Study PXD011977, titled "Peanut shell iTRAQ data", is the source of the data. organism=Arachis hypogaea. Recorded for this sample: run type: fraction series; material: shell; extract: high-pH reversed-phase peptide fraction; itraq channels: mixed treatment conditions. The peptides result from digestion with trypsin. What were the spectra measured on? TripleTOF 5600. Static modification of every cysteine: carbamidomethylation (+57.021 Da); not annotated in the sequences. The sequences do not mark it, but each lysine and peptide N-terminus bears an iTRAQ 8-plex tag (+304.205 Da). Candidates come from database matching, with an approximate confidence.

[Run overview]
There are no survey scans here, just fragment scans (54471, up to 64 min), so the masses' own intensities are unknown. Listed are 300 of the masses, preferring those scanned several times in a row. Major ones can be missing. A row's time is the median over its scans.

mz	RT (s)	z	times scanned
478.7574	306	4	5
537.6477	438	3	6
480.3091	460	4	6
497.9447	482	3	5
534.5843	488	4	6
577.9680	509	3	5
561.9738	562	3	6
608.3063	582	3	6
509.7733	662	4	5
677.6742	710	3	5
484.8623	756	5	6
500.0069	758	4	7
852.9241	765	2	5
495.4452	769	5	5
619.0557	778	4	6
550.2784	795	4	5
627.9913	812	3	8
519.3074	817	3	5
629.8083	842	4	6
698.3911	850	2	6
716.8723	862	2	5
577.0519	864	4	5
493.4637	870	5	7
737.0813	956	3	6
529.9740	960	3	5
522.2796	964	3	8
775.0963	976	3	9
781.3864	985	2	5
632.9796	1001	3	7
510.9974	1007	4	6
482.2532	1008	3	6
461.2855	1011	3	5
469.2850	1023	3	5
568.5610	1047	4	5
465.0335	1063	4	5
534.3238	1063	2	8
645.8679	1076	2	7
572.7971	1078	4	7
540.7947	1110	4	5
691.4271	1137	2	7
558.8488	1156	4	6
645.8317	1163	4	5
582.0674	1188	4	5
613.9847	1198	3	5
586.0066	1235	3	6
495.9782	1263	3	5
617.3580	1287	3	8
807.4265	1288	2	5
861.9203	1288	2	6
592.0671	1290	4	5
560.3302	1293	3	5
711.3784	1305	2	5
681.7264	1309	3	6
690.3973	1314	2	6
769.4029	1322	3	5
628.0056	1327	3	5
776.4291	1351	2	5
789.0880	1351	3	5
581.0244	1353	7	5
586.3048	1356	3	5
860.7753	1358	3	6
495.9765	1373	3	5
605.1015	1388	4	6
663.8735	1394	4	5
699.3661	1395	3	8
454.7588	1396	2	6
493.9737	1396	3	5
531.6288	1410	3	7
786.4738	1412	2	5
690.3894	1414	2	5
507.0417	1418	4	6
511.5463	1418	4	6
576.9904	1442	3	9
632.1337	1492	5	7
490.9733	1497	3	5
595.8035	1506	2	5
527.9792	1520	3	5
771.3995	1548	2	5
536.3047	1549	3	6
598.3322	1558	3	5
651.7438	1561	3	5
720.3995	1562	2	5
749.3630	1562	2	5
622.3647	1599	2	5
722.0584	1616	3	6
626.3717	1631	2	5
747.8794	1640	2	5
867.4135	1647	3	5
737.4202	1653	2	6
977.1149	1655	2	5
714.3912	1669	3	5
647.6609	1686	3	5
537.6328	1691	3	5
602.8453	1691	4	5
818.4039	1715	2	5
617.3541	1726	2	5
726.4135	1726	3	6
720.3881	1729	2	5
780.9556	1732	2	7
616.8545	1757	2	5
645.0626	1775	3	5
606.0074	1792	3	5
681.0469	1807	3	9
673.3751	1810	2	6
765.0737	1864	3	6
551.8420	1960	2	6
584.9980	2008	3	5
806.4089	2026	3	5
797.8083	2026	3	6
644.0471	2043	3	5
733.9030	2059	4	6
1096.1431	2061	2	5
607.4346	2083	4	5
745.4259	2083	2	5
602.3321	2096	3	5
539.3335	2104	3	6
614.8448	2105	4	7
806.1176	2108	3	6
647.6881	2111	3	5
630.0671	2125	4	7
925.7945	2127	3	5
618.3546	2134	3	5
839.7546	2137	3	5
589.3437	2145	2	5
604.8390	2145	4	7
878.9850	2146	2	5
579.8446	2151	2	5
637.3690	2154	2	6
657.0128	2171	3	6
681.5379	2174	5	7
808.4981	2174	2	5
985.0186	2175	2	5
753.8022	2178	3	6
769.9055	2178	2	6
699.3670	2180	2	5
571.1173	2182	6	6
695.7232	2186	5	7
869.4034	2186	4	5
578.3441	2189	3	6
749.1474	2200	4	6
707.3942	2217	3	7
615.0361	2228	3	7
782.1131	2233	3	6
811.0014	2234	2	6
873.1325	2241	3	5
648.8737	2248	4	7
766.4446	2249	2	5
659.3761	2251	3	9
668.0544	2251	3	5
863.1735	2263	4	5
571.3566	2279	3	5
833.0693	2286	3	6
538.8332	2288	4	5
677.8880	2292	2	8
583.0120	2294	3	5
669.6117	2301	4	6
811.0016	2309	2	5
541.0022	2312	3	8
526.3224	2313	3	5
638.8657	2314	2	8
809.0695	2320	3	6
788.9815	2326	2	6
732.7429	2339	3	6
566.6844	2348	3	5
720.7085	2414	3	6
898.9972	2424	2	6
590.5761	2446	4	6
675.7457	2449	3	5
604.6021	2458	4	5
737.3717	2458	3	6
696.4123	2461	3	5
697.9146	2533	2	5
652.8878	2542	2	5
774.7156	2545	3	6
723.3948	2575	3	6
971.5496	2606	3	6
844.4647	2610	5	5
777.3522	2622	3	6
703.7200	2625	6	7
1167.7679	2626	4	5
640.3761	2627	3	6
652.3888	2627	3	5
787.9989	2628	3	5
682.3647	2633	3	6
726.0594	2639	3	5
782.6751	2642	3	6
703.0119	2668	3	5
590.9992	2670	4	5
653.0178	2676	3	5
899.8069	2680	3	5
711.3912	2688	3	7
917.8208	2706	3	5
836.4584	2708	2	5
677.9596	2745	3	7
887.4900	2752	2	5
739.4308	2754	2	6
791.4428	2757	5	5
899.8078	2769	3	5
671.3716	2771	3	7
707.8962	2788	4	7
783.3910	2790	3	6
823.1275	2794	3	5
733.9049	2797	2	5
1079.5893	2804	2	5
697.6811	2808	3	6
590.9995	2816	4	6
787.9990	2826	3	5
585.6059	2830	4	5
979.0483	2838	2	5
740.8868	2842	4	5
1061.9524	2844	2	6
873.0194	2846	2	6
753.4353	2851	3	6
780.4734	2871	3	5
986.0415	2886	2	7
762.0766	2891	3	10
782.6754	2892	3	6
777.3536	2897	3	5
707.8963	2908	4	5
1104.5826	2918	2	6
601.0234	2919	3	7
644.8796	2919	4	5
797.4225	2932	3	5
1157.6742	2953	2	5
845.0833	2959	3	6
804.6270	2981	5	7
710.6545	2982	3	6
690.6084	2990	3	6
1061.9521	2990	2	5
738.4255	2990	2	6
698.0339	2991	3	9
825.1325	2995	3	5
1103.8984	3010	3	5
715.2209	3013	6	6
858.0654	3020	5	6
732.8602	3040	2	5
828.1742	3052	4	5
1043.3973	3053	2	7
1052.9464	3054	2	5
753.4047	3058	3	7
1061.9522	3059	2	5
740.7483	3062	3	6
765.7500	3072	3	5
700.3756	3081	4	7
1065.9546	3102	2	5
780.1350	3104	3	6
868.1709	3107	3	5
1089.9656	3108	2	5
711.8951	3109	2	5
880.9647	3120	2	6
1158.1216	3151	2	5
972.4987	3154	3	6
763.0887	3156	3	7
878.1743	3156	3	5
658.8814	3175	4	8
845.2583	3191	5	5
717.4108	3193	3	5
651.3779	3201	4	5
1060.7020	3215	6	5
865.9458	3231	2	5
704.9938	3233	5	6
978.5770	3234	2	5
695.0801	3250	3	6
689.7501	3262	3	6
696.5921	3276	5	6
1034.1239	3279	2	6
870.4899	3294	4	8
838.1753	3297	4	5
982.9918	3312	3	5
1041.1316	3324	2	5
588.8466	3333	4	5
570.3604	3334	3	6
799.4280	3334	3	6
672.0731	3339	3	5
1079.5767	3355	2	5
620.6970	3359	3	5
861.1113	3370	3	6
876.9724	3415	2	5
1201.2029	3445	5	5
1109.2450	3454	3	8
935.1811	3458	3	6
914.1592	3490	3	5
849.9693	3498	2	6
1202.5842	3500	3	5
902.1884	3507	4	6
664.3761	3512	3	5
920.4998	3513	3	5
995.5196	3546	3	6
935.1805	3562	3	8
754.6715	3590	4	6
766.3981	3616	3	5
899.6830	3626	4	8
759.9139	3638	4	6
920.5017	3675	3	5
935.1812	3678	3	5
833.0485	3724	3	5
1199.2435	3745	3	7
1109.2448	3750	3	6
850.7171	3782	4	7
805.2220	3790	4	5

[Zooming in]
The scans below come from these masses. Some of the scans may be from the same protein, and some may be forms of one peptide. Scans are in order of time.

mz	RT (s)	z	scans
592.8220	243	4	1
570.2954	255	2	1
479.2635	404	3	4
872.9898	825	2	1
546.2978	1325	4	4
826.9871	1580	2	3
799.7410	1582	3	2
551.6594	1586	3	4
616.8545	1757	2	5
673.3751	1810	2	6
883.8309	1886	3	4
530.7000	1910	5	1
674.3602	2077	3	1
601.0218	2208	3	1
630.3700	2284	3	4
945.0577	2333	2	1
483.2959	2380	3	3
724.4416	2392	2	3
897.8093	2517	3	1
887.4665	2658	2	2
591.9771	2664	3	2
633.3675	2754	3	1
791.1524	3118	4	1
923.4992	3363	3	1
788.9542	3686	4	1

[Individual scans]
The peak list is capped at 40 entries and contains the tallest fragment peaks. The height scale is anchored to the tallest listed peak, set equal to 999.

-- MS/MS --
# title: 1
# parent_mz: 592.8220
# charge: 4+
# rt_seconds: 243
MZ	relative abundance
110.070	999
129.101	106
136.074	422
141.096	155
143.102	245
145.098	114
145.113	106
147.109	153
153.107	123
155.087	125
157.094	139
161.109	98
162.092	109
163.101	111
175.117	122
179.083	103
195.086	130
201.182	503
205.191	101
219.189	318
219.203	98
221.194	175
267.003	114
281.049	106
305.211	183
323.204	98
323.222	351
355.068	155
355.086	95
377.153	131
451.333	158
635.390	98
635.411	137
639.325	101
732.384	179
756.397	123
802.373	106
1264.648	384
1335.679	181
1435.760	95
Leading candidate: ASSRPSSATDAQAAQPSK [0.60]
Annotation: 1264.648: b10, 305.211: whole tag, 1335.679: b11, 732.384: b12 2+, 635.411: y3

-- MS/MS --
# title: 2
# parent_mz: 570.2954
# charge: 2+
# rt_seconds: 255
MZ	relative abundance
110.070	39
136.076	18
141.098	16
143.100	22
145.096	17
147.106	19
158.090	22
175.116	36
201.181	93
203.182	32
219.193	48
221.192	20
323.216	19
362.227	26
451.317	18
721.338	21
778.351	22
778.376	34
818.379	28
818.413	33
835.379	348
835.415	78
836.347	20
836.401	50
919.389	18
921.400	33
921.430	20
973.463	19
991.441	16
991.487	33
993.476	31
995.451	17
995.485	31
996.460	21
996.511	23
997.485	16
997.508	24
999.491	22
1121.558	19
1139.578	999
Leading candidate: GGGGGGGGGFR [0.90]
Annotation: 1139.578: p, 175.116: y1, 818.413: b9, 362.227: b1, 158.090: y1-NH3, 778.351: y10, 721.338: y9

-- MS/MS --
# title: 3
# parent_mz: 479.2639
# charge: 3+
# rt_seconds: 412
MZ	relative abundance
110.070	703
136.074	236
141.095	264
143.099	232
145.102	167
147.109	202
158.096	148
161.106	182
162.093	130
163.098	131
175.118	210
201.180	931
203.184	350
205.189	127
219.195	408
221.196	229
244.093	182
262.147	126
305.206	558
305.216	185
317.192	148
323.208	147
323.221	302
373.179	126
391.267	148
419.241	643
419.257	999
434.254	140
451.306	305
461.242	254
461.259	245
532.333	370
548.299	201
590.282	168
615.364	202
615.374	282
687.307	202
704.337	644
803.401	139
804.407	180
Leading candidate: NITVNEAQSR [0.99]
Annotation: 419.257: b1, 704.337: y6, 532.333: b2, 615.374: b3-H2O, 461.242: y4, 175.118: y1, 687.307: y6-NH3, 590.282: y5, 391.267: a1, 803.401: y7, 373.179: y3-NH3, 262.147: y2

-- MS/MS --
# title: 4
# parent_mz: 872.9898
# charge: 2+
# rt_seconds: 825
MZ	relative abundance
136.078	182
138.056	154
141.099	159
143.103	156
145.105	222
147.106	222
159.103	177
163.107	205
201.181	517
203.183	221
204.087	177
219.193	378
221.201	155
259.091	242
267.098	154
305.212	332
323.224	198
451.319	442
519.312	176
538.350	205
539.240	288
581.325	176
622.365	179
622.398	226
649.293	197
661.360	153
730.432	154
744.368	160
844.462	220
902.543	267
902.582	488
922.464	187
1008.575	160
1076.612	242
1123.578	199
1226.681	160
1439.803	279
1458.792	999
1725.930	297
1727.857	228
Leading candidate: VDGGYVLN(deam)GNK [0.60]
Annotation: 451.319: y1, 305.212: whole tag, 622.398: y3, 136.078: Y immonium, 519.312: b2, 1008.575: b7, 1226.681: y9

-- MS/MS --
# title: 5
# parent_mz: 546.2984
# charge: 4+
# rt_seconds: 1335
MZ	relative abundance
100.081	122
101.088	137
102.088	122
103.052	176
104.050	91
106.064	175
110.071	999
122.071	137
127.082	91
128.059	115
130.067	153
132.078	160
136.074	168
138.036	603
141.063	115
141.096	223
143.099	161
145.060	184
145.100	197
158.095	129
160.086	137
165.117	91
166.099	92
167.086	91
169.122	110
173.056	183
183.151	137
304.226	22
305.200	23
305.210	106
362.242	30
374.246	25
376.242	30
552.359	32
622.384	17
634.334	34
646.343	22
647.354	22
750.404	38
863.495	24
Leading candidate: unidentified

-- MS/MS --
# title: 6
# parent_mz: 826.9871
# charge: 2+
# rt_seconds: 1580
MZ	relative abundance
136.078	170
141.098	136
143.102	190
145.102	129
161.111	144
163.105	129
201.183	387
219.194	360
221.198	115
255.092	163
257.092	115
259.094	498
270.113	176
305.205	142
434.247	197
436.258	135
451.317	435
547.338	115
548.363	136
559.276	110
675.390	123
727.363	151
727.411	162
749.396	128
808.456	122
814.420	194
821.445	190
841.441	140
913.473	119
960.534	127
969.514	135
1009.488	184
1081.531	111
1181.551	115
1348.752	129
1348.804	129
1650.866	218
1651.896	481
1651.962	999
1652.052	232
Leading candidate: EIGAAVDELK [0.90]
Annotation: 451.317: y1, 434.247: b1, 960.534: b7, 675.390: b4, 808.456: y4, 547.338: b2

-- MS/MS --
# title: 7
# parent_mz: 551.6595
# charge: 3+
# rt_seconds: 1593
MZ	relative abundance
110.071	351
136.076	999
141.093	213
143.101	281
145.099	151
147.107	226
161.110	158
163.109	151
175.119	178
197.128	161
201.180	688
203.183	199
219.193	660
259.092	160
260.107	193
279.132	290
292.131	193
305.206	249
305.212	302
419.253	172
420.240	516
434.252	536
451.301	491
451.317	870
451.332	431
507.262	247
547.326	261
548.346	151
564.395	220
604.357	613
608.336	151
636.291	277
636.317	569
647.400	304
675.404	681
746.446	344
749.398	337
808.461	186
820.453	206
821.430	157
The same neutral mass as scan 6, at another charge and at about the same time. Recurring here: that scan's b1, b2, b4, y1 and y4.
Leading candidate: EIGAAVDELK [0.99]
Annotation: 451.317: y1, 675.404: b4, 604.357: b3, 434.252: b1, 746.446: b5, 647.400: a4, 305.212: whole tag, 547.326: b2, 564.395: y2, 808.461: y4

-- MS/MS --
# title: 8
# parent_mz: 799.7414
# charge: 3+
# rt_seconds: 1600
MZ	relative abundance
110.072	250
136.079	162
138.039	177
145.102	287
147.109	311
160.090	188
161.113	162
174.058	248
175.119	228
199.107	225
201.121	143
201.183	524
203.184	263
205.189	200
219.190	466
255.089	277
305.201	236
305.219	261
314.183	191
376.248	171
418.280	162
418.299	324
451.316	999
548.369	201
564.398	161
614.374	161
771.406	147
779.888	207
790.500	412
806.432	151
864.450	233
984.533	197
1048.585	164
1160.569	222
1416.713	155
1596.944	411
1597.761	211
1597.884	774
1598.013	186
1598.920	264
Leading candidate: not identified

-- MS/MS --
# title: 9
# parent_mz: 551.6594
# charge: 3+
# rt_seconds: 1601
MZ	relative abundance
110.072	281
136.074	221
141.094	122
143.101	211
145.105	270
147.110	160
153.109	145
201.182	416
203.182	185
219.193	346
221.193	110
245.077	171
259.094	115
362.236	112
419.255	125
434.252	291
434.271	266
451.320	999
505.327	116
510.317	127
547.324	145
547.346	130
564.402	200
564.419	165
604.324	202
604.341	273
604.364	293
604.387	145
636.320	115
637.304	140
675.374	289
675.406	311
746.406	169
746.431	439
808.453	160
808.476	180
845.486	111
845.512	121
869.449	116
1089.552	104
The same precursor as scan 7 and at about the same time. Recurring here: that scan's b1, b3, b4, b5, y1, y2 and y4.
Leading candidate: EIGAAVDELK [0.99]
Annotation: 451.320: y1, 746.431: b5, 675.406: b4, 604.364: b3, 434.252: b1, 564.402: y2, 808.476: y4, 547.346: b2, 845.512: b6, 1089.552: b8

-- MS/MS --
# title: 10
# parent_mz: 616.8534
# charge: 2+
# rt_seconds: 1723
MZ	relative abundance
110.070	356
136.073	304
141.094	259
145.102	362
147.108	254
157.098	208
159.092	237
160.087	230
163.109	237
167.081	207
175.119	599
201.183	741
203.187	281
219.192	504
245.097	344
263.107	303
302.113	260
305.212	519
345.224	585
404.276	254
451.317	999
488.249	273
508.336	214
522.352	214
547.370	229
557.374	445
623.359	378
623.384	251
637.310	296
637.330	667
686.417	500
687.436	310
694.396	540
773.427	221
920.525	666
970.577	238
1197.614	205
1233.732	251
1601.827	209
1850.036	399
Leading candidate: unknown

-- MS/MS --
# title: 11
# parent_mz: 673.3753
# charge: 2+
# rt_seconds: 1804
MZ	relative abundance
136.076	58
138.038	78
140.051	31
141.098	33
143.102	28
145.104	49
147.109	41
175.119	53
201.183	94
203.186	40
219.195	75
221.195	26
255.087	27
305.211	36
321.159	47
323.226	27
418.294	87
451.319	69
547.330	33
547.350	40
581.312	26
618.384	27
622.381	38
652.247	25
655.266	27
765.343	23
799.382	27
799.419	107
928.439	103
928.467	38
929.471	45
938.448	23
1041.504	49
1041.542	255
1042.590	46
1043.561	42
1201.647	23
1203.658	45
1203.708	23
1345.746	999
Leading candidate: LEAFSGVYR [0.99]
Annotation: 1345.746: p, 799.419: y7, 928.439: y8, 418.294: b1, 136.076: Y immonium, 175.119: y1, 321.159: y2-NH3, 305.211: whole tag, 547.330: b2, 618.384: b3, 581.312: y5

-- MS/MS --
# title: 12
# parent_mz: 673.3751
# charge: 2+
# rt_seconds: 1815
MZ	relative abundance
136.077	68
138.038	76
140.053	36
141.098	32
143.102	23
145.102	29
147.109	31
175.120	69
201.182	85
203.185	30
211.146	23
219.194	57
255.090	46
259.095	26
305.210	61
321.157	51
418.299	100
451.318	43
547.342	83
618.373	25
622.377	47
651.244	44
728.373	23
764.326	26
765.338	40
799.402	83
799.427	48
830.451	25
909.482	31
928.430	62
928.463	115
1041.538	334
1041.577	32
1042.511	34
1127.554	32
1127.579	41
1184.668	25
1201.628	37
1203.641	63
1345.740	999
Same precursor as scan 11 and at about the same time. Shared peaks include that scan's b1, b2, b3, y1 and y7.
Leading candidate: LEAFSGVYR [0.99]
Annotation: 1345.740: p, 928.463: y8, 418.299: b1, 547.342: b2, 799.402: y7, 175.120: y1, 136.077: Y immonium, 321.157: y2-NH3, 909.482: b6, 618.373: b3, 728.373: y6

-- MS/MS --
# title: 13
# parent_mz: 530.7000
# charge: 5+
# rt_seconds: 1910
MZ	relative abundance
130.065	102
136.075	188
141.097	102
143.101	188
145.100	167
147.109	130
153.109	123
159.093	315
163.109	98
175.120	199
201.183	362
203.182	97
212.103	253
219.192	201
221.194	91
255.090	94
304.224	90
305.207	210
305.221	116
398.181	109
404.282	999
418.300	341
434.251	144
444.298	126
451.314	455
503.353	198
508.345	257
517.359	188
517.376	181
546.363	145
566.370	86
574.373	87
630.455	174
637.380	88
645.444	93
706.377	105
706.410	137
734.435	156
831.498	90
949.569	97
Leading candidate: VVATSSISAITPSPNWPADK [0.90]
Annotation: 404.282: b1, 451.314: y1, 159.093: W immonium, 503.353: b2, 734.435: y4, 398.181: internal-PNW, 831.498: b6-H2O, 637.380: y3

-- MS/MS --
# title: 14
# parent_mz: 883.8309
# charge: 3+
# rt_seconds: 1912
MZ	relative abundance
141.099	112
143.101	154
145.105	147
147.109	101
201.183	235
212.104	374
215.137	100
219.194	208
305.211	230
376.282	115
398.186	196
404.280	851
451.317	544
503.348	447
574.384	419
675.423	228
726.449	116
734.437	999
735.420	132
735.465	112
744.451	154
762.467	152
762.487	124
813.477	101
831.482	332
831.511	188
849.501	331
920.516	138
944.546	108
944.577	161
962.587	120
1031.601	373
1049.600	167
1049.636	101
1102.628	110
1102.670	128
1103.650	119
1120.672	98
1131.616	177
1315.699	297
Same neutral mass as scan 13, at another charge and at about the same time. Shared peaks include that scan's b1, b2, y1 and y4.
Leading candidate: VVATSSISAITPSPNWPADK [0.99]
Annotation: 734.437: y4, 404.280: b1, 451.317: y1, 503.348: b2, 574.384: b3, 212.104: internal-PN, 1031.601: b8-H2O, 831.482: b6-H2O, 849.501: b6, 1315.699: y9, 305.211: whole tag, 675.423: b4, 398.186: internal-PNW, 1131.616: y7, 1049.600: b8, 944.577: b7-H2O, 744.451: b5-H2O, 762.467: b5, 920.516: y5, 962.587: b7, 376.282: a1, 1102.628: b9-H2O, 1120.672: b9

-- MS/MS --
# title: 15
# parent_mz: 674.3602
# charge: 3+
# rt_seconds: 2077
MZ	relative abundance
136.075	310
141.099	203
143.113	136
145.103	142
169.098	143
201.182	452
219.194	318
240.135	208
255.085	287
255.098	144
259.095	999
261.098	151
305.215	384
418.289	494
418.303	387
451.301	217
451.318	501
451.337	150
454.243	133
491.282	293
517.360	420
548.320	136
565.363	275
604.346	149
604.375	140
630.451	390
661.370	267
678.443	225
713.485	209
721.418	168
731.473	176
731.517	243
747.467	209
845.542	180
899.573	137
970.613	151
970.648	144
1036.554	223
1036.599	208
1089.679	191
Leading candidate: GEIGFLDFEEEK [0.70]
Annotation: 451.318: y1, 305.215: whole tag, 491.282: b2, 661.370: b4, 1036.554: b7

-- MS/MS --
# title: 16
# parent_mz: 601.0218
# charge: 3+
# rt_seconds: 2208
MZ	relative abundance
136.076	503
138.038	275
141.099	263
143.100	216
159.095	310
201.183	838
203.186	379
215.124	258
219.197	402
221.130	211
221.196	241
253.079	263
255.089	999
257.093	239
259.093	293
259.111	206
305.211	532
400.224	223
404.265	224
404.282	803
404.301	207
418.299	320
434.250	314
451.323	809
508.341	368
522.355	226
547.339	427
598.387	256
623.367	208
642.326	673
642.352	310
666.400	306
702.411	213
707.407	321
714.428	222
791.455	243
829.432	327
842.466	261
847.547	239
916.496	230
Leading candidate: no confident match

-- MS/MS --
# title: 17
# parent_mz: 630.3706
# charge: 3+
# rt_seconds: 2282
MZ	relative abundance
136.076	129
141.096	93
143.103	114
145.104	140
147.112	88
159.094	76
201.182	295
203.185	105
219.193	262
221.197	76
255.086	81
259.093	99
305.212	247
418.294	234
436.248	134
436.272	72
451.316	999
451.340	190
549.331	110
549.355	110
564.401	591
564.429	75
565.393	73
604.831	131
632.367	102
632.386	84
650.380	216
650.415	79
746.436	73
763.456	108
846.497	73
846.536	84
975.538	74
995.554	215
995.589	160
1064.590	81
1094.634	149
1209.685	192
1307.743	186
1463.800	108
Leading candidate: MLTITEANFIK [0.99]
Annotation: 451.316: y1, 564.401: y2, 305.212: whole tag, 650.380: b3, 436.248: b1, 549.331: b2, 763.456: b4, 632.367: b3-H2O, 1064.590: b7, 975.538: b6-H2O, 846.497: b5-H2O

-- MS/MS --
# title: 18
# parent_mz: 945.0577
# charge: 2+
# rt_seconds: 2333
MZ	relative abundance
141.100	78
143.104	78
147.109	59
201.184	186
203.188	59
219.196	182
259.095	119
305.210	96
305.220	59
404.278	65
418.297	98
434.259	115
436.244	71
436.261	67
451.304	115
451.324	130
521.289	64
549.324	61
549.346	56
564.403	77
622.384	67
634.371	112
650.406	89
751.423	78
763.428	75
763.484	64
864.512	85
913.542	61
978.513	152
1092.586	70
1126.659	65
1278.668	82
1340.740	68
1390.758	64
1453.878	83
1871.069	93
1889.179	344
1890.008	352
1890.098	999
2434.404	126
Leading candidate: MLTITEANFIK [0.90]
Annotation: 451.324: y1, 1453.878: y10, 564.403: y2, 436.261: b1, 1126.659: y7, 763.484: b4, 549.346: b2

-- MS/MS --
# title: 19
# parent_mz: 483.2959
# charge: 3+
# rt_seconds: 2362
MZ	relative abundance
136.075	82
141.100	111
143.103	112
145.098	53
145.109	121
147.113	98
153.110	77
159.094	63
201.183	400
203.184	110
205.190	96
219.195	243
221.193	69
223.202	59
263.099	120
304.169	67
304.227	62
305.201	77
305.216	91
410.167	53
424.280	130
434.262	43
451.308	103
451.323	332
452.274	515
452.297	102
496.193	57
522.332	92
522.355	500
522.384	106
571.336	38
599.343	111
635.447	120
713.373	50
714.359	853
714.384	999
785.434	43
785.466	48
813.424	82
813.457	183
Leading candidate: FFDVLAK [0.99]
Annotation: 714.384: b3, 452.274: b1, 522.355: y2, 451.323: y1, 813.457: b4, 424.280: a1, 635.447: y3, 599.343: b2, 305.216: whole tag

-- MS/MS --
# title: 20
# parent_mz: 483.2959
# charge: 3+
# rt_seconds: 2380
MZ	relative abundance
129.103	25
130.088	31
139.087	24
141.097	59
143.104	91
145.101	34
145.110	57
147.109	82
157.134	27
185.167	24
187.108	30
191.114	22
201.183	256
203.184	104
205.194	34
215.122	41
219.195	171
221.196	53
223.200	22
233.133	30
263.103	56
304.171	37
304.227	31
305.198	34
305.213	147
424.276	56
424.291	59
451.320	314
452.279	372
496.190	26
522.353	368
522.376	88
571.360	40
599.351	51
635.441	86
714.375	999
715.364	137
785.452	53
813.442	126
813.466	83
Same precursor as scan 19 and at about the same time. The peaks in common include that scan's b1, b2, b3, b4, y1, y2 and y3.
Leading candidate: FFDVLAK [0.99]
Annotation: 714.375: b3, 452.279: b1, 522.353: y2, 451.320: y1, 305.213: whole tag, 813.442: b4, 635.441: y3, 424.291: a1, 263.103: internal-FD, 785.452: a4, 599.351: b2, 571.360: a2

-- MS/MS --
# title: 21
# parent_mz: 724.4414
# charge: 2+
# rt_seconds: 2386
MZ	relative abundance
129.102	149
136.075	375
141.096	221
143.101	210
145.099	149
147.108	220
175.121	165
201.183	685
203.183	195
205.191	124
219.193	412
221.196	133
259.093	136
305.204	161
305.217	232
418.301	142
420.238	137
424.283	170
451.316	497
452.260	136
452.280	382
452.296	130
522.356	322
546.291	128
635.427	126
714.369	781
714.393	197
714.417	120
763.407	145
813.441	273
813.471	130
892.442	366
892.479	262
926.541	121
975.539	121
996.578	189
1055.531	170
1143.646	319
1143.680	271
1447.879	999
Same neutral mass as scan 19, in a different charge state and at about the same time. Recurring here: scan 19's b1, b3, b4, y1 and y2.
Leading candidate: FFDVLAK [0.99]
Annotation: 1447.879: p, 714.369: b3, 451.316: y1, 452.280: b1, 522.356: y2, 813.441: b4, 424.283: a1, 635.427: y3, 926.541: b5

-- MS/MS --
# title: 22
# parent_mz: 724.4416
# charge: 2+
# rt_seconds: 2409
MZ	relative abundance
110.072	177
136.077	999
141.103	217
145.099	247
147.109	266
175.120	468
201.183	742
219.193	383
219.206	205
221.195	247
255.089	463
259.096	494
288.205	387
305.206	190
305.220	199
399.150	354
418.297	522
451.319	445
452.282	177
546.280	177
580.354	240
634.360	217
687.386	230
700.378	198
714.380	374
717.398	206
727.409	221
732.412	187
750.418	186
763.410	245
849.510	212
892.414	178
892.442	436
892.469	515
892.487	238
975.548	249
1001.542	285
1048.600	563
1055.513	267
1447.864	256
Same precursor as scan 21 and at about the same time. The peaks in common include scan 21's b1, b3 and y1.
Leading candidate: FFDVLAK [0.90]
Annotation: 451.319: y1, 714.380: b3, 452.282: b1

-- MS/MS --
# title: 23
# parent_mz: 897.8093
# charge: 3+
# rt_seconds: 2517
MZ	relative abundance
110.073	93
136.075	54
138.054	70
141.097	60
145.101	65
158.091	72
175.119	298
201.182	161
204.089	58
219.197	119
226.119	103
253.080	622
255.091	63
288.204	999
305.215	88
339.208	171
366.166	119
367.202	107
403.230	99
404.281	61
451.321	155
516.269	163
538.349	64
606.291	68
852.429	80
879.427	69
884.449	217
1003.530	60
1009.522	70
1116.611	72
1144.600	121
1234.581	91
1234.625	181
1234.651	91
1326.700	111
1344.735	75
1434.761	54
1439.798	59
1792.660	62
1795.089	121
Leading candidate: AANAHDFIISLPQGYDTLVGER [0.90]
Annotation: 175.119: y1, 884.449: b6, 1234.625: y11, 516.269: b7 2+, 1144.600: b8, 1326.700: b10-H2O, 110.073: H immonium, 305.215: whole tag, 1344.735: b10, 158.091: y1-NH3, 1116.611: a8, 1009.522: b16 2+, 1439.798: b11-H2O, 136.075: Y immonium

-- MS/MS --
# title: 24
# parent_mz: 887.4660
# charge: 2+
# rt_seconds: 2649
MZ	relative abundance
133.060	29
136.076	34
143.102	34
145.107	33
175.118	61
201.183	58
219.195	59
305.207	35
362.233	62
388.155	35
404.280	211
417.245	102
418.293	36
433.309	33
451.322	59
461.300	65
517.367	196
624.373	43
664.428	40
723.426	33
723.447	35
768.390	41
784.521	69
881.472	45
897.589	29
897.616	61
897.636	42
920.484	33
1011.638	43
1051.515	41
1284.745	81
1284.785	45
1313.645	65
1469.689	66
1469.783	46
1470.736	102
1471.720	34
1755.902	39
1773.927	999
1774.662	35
Leading candidate: GVYVMMSGLDLER [0.99]
Annotation: 1470.736: b11, 417.245: y3, 461.300: b2, 1313.645: y11, 362.233: b1, 175.118: y1, 624.373: b3, 136.076: Y immonium, 433.309: a2, 723.426: b4

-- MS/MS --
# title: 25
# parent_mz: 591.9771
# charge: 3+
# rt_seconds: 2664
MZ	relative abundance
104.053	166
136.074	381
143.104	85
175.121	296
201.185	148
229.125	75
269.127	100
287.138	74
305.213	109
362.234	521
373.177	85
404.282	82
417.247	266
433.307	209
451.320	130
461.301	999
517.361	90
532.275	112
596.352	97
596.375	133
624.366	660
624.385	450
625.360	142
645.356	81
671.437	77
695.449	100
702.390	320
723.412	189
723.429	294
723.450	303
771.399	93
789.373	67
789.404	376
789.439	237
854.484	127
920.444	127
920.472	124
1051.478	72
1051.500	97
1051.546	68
The same neutral mass as scan 24, at another charge and at about the same time. Recurring here: scan 24's b1, b2, b3, b4, y1 and y3.
Leading candidate: GVYVMMSGLDLER [0.99]
Annotation: 461.301: b2, 624.366: b3, 362.234: b1, 136.074: Y immonium, 789.404: y7, 702.390: y6, 175.121: y1, 723.429: b4, 417.247: y3, 433.307: a2, 104.053: M immonium, 596.375: a3, 854.484: b5, 920.444: y8, 532.275: y4, 305.213: whole tag, 1051.500: y9, 771.399: y7-H2O, 645.356: y5, 287.138: y2-NH3

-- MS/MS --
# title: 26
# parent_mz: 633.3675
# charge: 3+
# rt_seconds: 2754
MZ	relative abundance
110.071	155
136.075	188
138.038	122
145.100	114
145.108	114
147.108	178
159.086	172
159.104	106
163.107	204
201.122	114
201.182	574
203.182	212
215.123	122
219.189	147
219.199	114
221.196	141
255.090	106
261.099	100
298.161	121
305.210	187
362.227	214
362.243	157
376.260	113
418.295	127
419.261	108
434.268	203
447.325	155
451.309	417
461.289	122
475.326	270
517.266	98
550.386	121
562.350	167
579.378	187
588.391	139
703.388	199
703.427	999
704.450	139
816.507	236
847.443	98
Leading candidate: GLLDILSGDMQK [0.99]
Annotation: 703.427: b4, 475.326: b2, 816.507: b5, 362.227: b1, 703.388: y10-H2O 2+, 305.210: whole tag, 579.378: y2, 562.350: y2-NH3, 447.325: a2, 588.391: b3

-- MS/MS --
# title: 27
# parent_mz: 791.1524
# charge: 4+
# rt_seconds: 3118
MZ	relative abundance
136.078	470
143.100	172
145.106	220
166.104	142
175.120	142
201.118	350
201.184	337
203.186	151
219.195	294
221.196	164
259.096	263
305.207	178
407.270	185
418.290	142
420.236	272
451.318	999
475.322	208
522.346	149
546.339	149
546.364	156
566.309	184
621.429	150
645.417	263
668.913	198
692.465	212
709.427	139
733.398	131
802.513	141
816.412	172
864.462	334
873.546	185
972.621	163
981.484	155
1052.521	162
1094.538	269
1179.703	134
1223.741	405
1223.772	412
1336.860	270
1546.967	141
Leading candidate: DAQNTFAMLTTFNEVDMTNLM(ox)K via the M+2 peak [0.25] or DAQNTFAMLTTFNEVDM(ox)TNLMK via the M+2 peak [0.15] or DAQNTFAM(ox)LTTFNEVDMTNLMK via the M+2 peak [0.15]
Annotation for the leading candidate: 451.318: y1, 420.236: b1, 816.412: b5-H2O, 1052.521: b7, 981.484: b6

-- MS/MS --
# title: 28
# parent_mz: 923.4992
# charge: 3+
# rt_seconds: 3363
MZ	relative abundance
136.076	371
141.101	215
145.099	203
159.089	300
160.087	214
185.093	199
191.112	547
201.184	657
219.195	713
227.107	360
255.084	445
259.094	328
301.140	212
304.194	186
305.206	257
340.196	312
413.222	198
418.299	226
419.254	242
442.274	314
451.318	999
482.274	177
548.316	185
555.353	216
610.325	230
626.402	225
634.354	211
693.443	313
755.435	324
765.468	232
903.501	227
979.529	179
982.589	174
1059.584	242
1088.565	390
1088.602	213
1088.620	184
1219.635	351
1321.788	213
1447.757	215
Leading candidate: HLAEFWMVEPELAFAELK [0.95]
Annotation: 451.318: y1, 1088.565: b6, 1219.635: b7, 755.435: b4, 442.274: b1, 693.443: y3, 159.089: W immonium, 610.325: b7 2+, 626.402: b3, 555.353: b2, 1447.757: b9, 1321.788: y9, 982.589: y6

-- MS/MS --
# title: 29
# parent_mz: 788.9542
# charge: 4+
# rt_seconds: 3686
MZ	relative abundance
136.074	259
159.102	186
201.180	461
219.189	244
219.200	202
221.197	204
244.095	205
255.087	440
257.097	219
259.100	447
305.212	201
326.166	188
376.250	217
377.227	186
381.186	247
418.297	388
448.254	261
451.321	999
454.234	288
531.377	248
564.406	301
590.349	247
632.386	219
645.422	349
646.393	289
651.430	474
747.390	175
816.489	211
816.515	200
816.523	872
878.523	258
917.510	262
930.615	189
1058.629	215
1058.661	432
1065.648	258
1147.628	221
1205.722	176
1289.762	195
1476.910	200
Leading candidate: LIDLGLEFTPIDQIITDAVESLK via the M+1 peak [0.85] or LIDLGLEFTPIDQ(deam)IITDAVESLK [0.05]
Annotation for the leading candidate: 451.321: y1, 651.430: y3, 418.297: b1, 564.406: y2, 531.377: b2, 1058.629: b7, 305.212: whole tag, 816.515: b5, 1205.722: b8

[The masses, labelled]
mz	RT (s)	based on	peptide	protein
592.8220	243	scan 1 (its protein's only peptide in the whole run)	ASSRPSSATDAQAAQPSK (uncertain)	dihydrolipoyllysine-residue succinyltransferase (A0A444ZCQ1), if the peptide is right (rests on one peptide)
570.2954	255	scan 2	GGGGGGGGGFR	a variant or close relative of RRM domain-containing protein (A0A445CFS4)
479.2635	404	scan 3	NITVNEAQSR	RRM domain-containing protein (A0A445CFS4)
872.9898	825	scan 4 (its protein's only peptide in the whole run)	VDGGYVLN(deam)GNK (uncertain)	Isovaleryl-CoA dehydrogenase, mitochondrial (A0A445A9V4), if the peptide is right (rests on one peptide)
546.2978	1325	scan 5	not assigned	-
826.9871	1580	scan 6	EIGAAVDELK	asparagine--tRNA ligase (A0A444YZE4)
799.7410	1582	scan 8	not assigned	-
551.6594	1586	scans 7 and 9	EIGAAVDELK	asparagine--tRNA ligase (A0A444YZE4)
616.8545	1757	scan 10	not assigned	-
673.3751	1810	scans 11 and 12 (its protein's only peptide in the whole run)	LEAFSGVYR	40S ribosomal protein S7 (A0A445E194) (rests on one peptide)
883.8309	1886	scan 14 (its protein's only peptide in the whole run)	VVATSSISAITPSPNWPADK	NAD-dependent epimerase/dehydratase domain-containing protein (A0A445EVS5) (rests on one peptide)
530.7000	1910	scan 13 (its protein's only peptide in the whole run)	VVATSSISAITPSPNWPADK	NAD-dependent epimerase/dehydratase domain-containing protein (A0A445EVS5) (rests on one peptide)
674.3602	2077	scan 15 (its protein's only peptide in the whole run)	GEIGFLDFEEEK (uncertain)	RNA helicase (A0A444Z7P3), if the peptide is right (rests on one peptide)
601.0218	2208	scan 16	not assigned	-
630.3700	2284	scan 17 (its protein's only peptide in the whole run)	MLTITEANFIK	Uncharacterized protein (A0A445EWU9) (rests on one peptide)
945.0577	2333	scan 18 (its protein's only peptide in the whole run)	MLTITEANFIK	Uncharacterized protein (A0A445EWU9) (rests on one peptide)
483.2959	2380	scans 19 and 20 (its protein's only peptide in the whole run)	FFDVLAK	Bet v I/Major latex protein domain-containing protein (A0A445C515) (rests on one peptide)
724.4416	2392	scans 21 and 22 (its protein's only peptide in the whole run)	FFDVLAK	Bet v I/Major latex protein domain-containing protein (A0A445C515) (rests on one peptide)
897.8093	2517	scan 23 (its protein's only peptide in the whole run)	AANAHDFIISLPQGYDTLVGER	ABC transporter B family member 28 (A0A445CZI7) (rests on one peptide)
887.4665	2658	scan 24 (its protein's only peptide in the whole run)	GVYVMMSGLDLER	Isovaleryl-CoA dehydrogenase, mitochondrial (A0A445A9V4) (rests on one peptide)
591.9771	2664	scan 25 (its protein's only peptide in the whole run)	GVYVMMSGLDLER	Isovaleryl-CoA dehydrogenase, mitochondrial (A0A445A9V4) (rests on one peptide)
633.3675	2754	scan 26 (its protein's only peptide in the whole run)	GLLDILSGDMQK	Conserved oligomeric Golgi complex subunit 7 (A0A445A727) (rests on one peptide)
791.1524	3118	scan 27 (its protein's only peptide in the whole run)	DAQNTFAMLTTFNEVDMTNLM(ox)K via the M+2 peak (only a guess)	dihydrolipoyllysine-residue succinyltransferase (A0A444ZCQ1), if the peptide is right (rests on one peptide)
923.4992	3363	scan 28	HLAEFWMVEPELAFAELK	asparagine--tRNA ligase (A0A444YZE4)
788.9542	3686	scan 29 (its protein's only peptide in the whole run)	LIDLGLEFTPIDQIITDAVESLK via the M+1 peak	NAD-dependent epimerase/dehydratase domain-containing protein (A0A445EVS5) (rests on one peptide)

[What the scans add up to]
- Scans 2 and 3: 2 peptides of RRM domain-containing protein (Ahy_A07g036296, A0A445CFS4) or of its close relatives.
- Scans 6, 7, 9 and 28: 2 peptides of asparagine--tRNA ligase (Ahy_B05g074639, A0A444YZE4). These scans cover residues 295-304 and 379-396 of its 1074 residues.
- Scans 13, 14 and 29: 2 peptides of NAD-dependent epimerase/dehydratase domain-containing protein (Ahy_A01g004331, A0A445EVS5). These scans cover residues 120-139 and 292-314 of its 319 residues.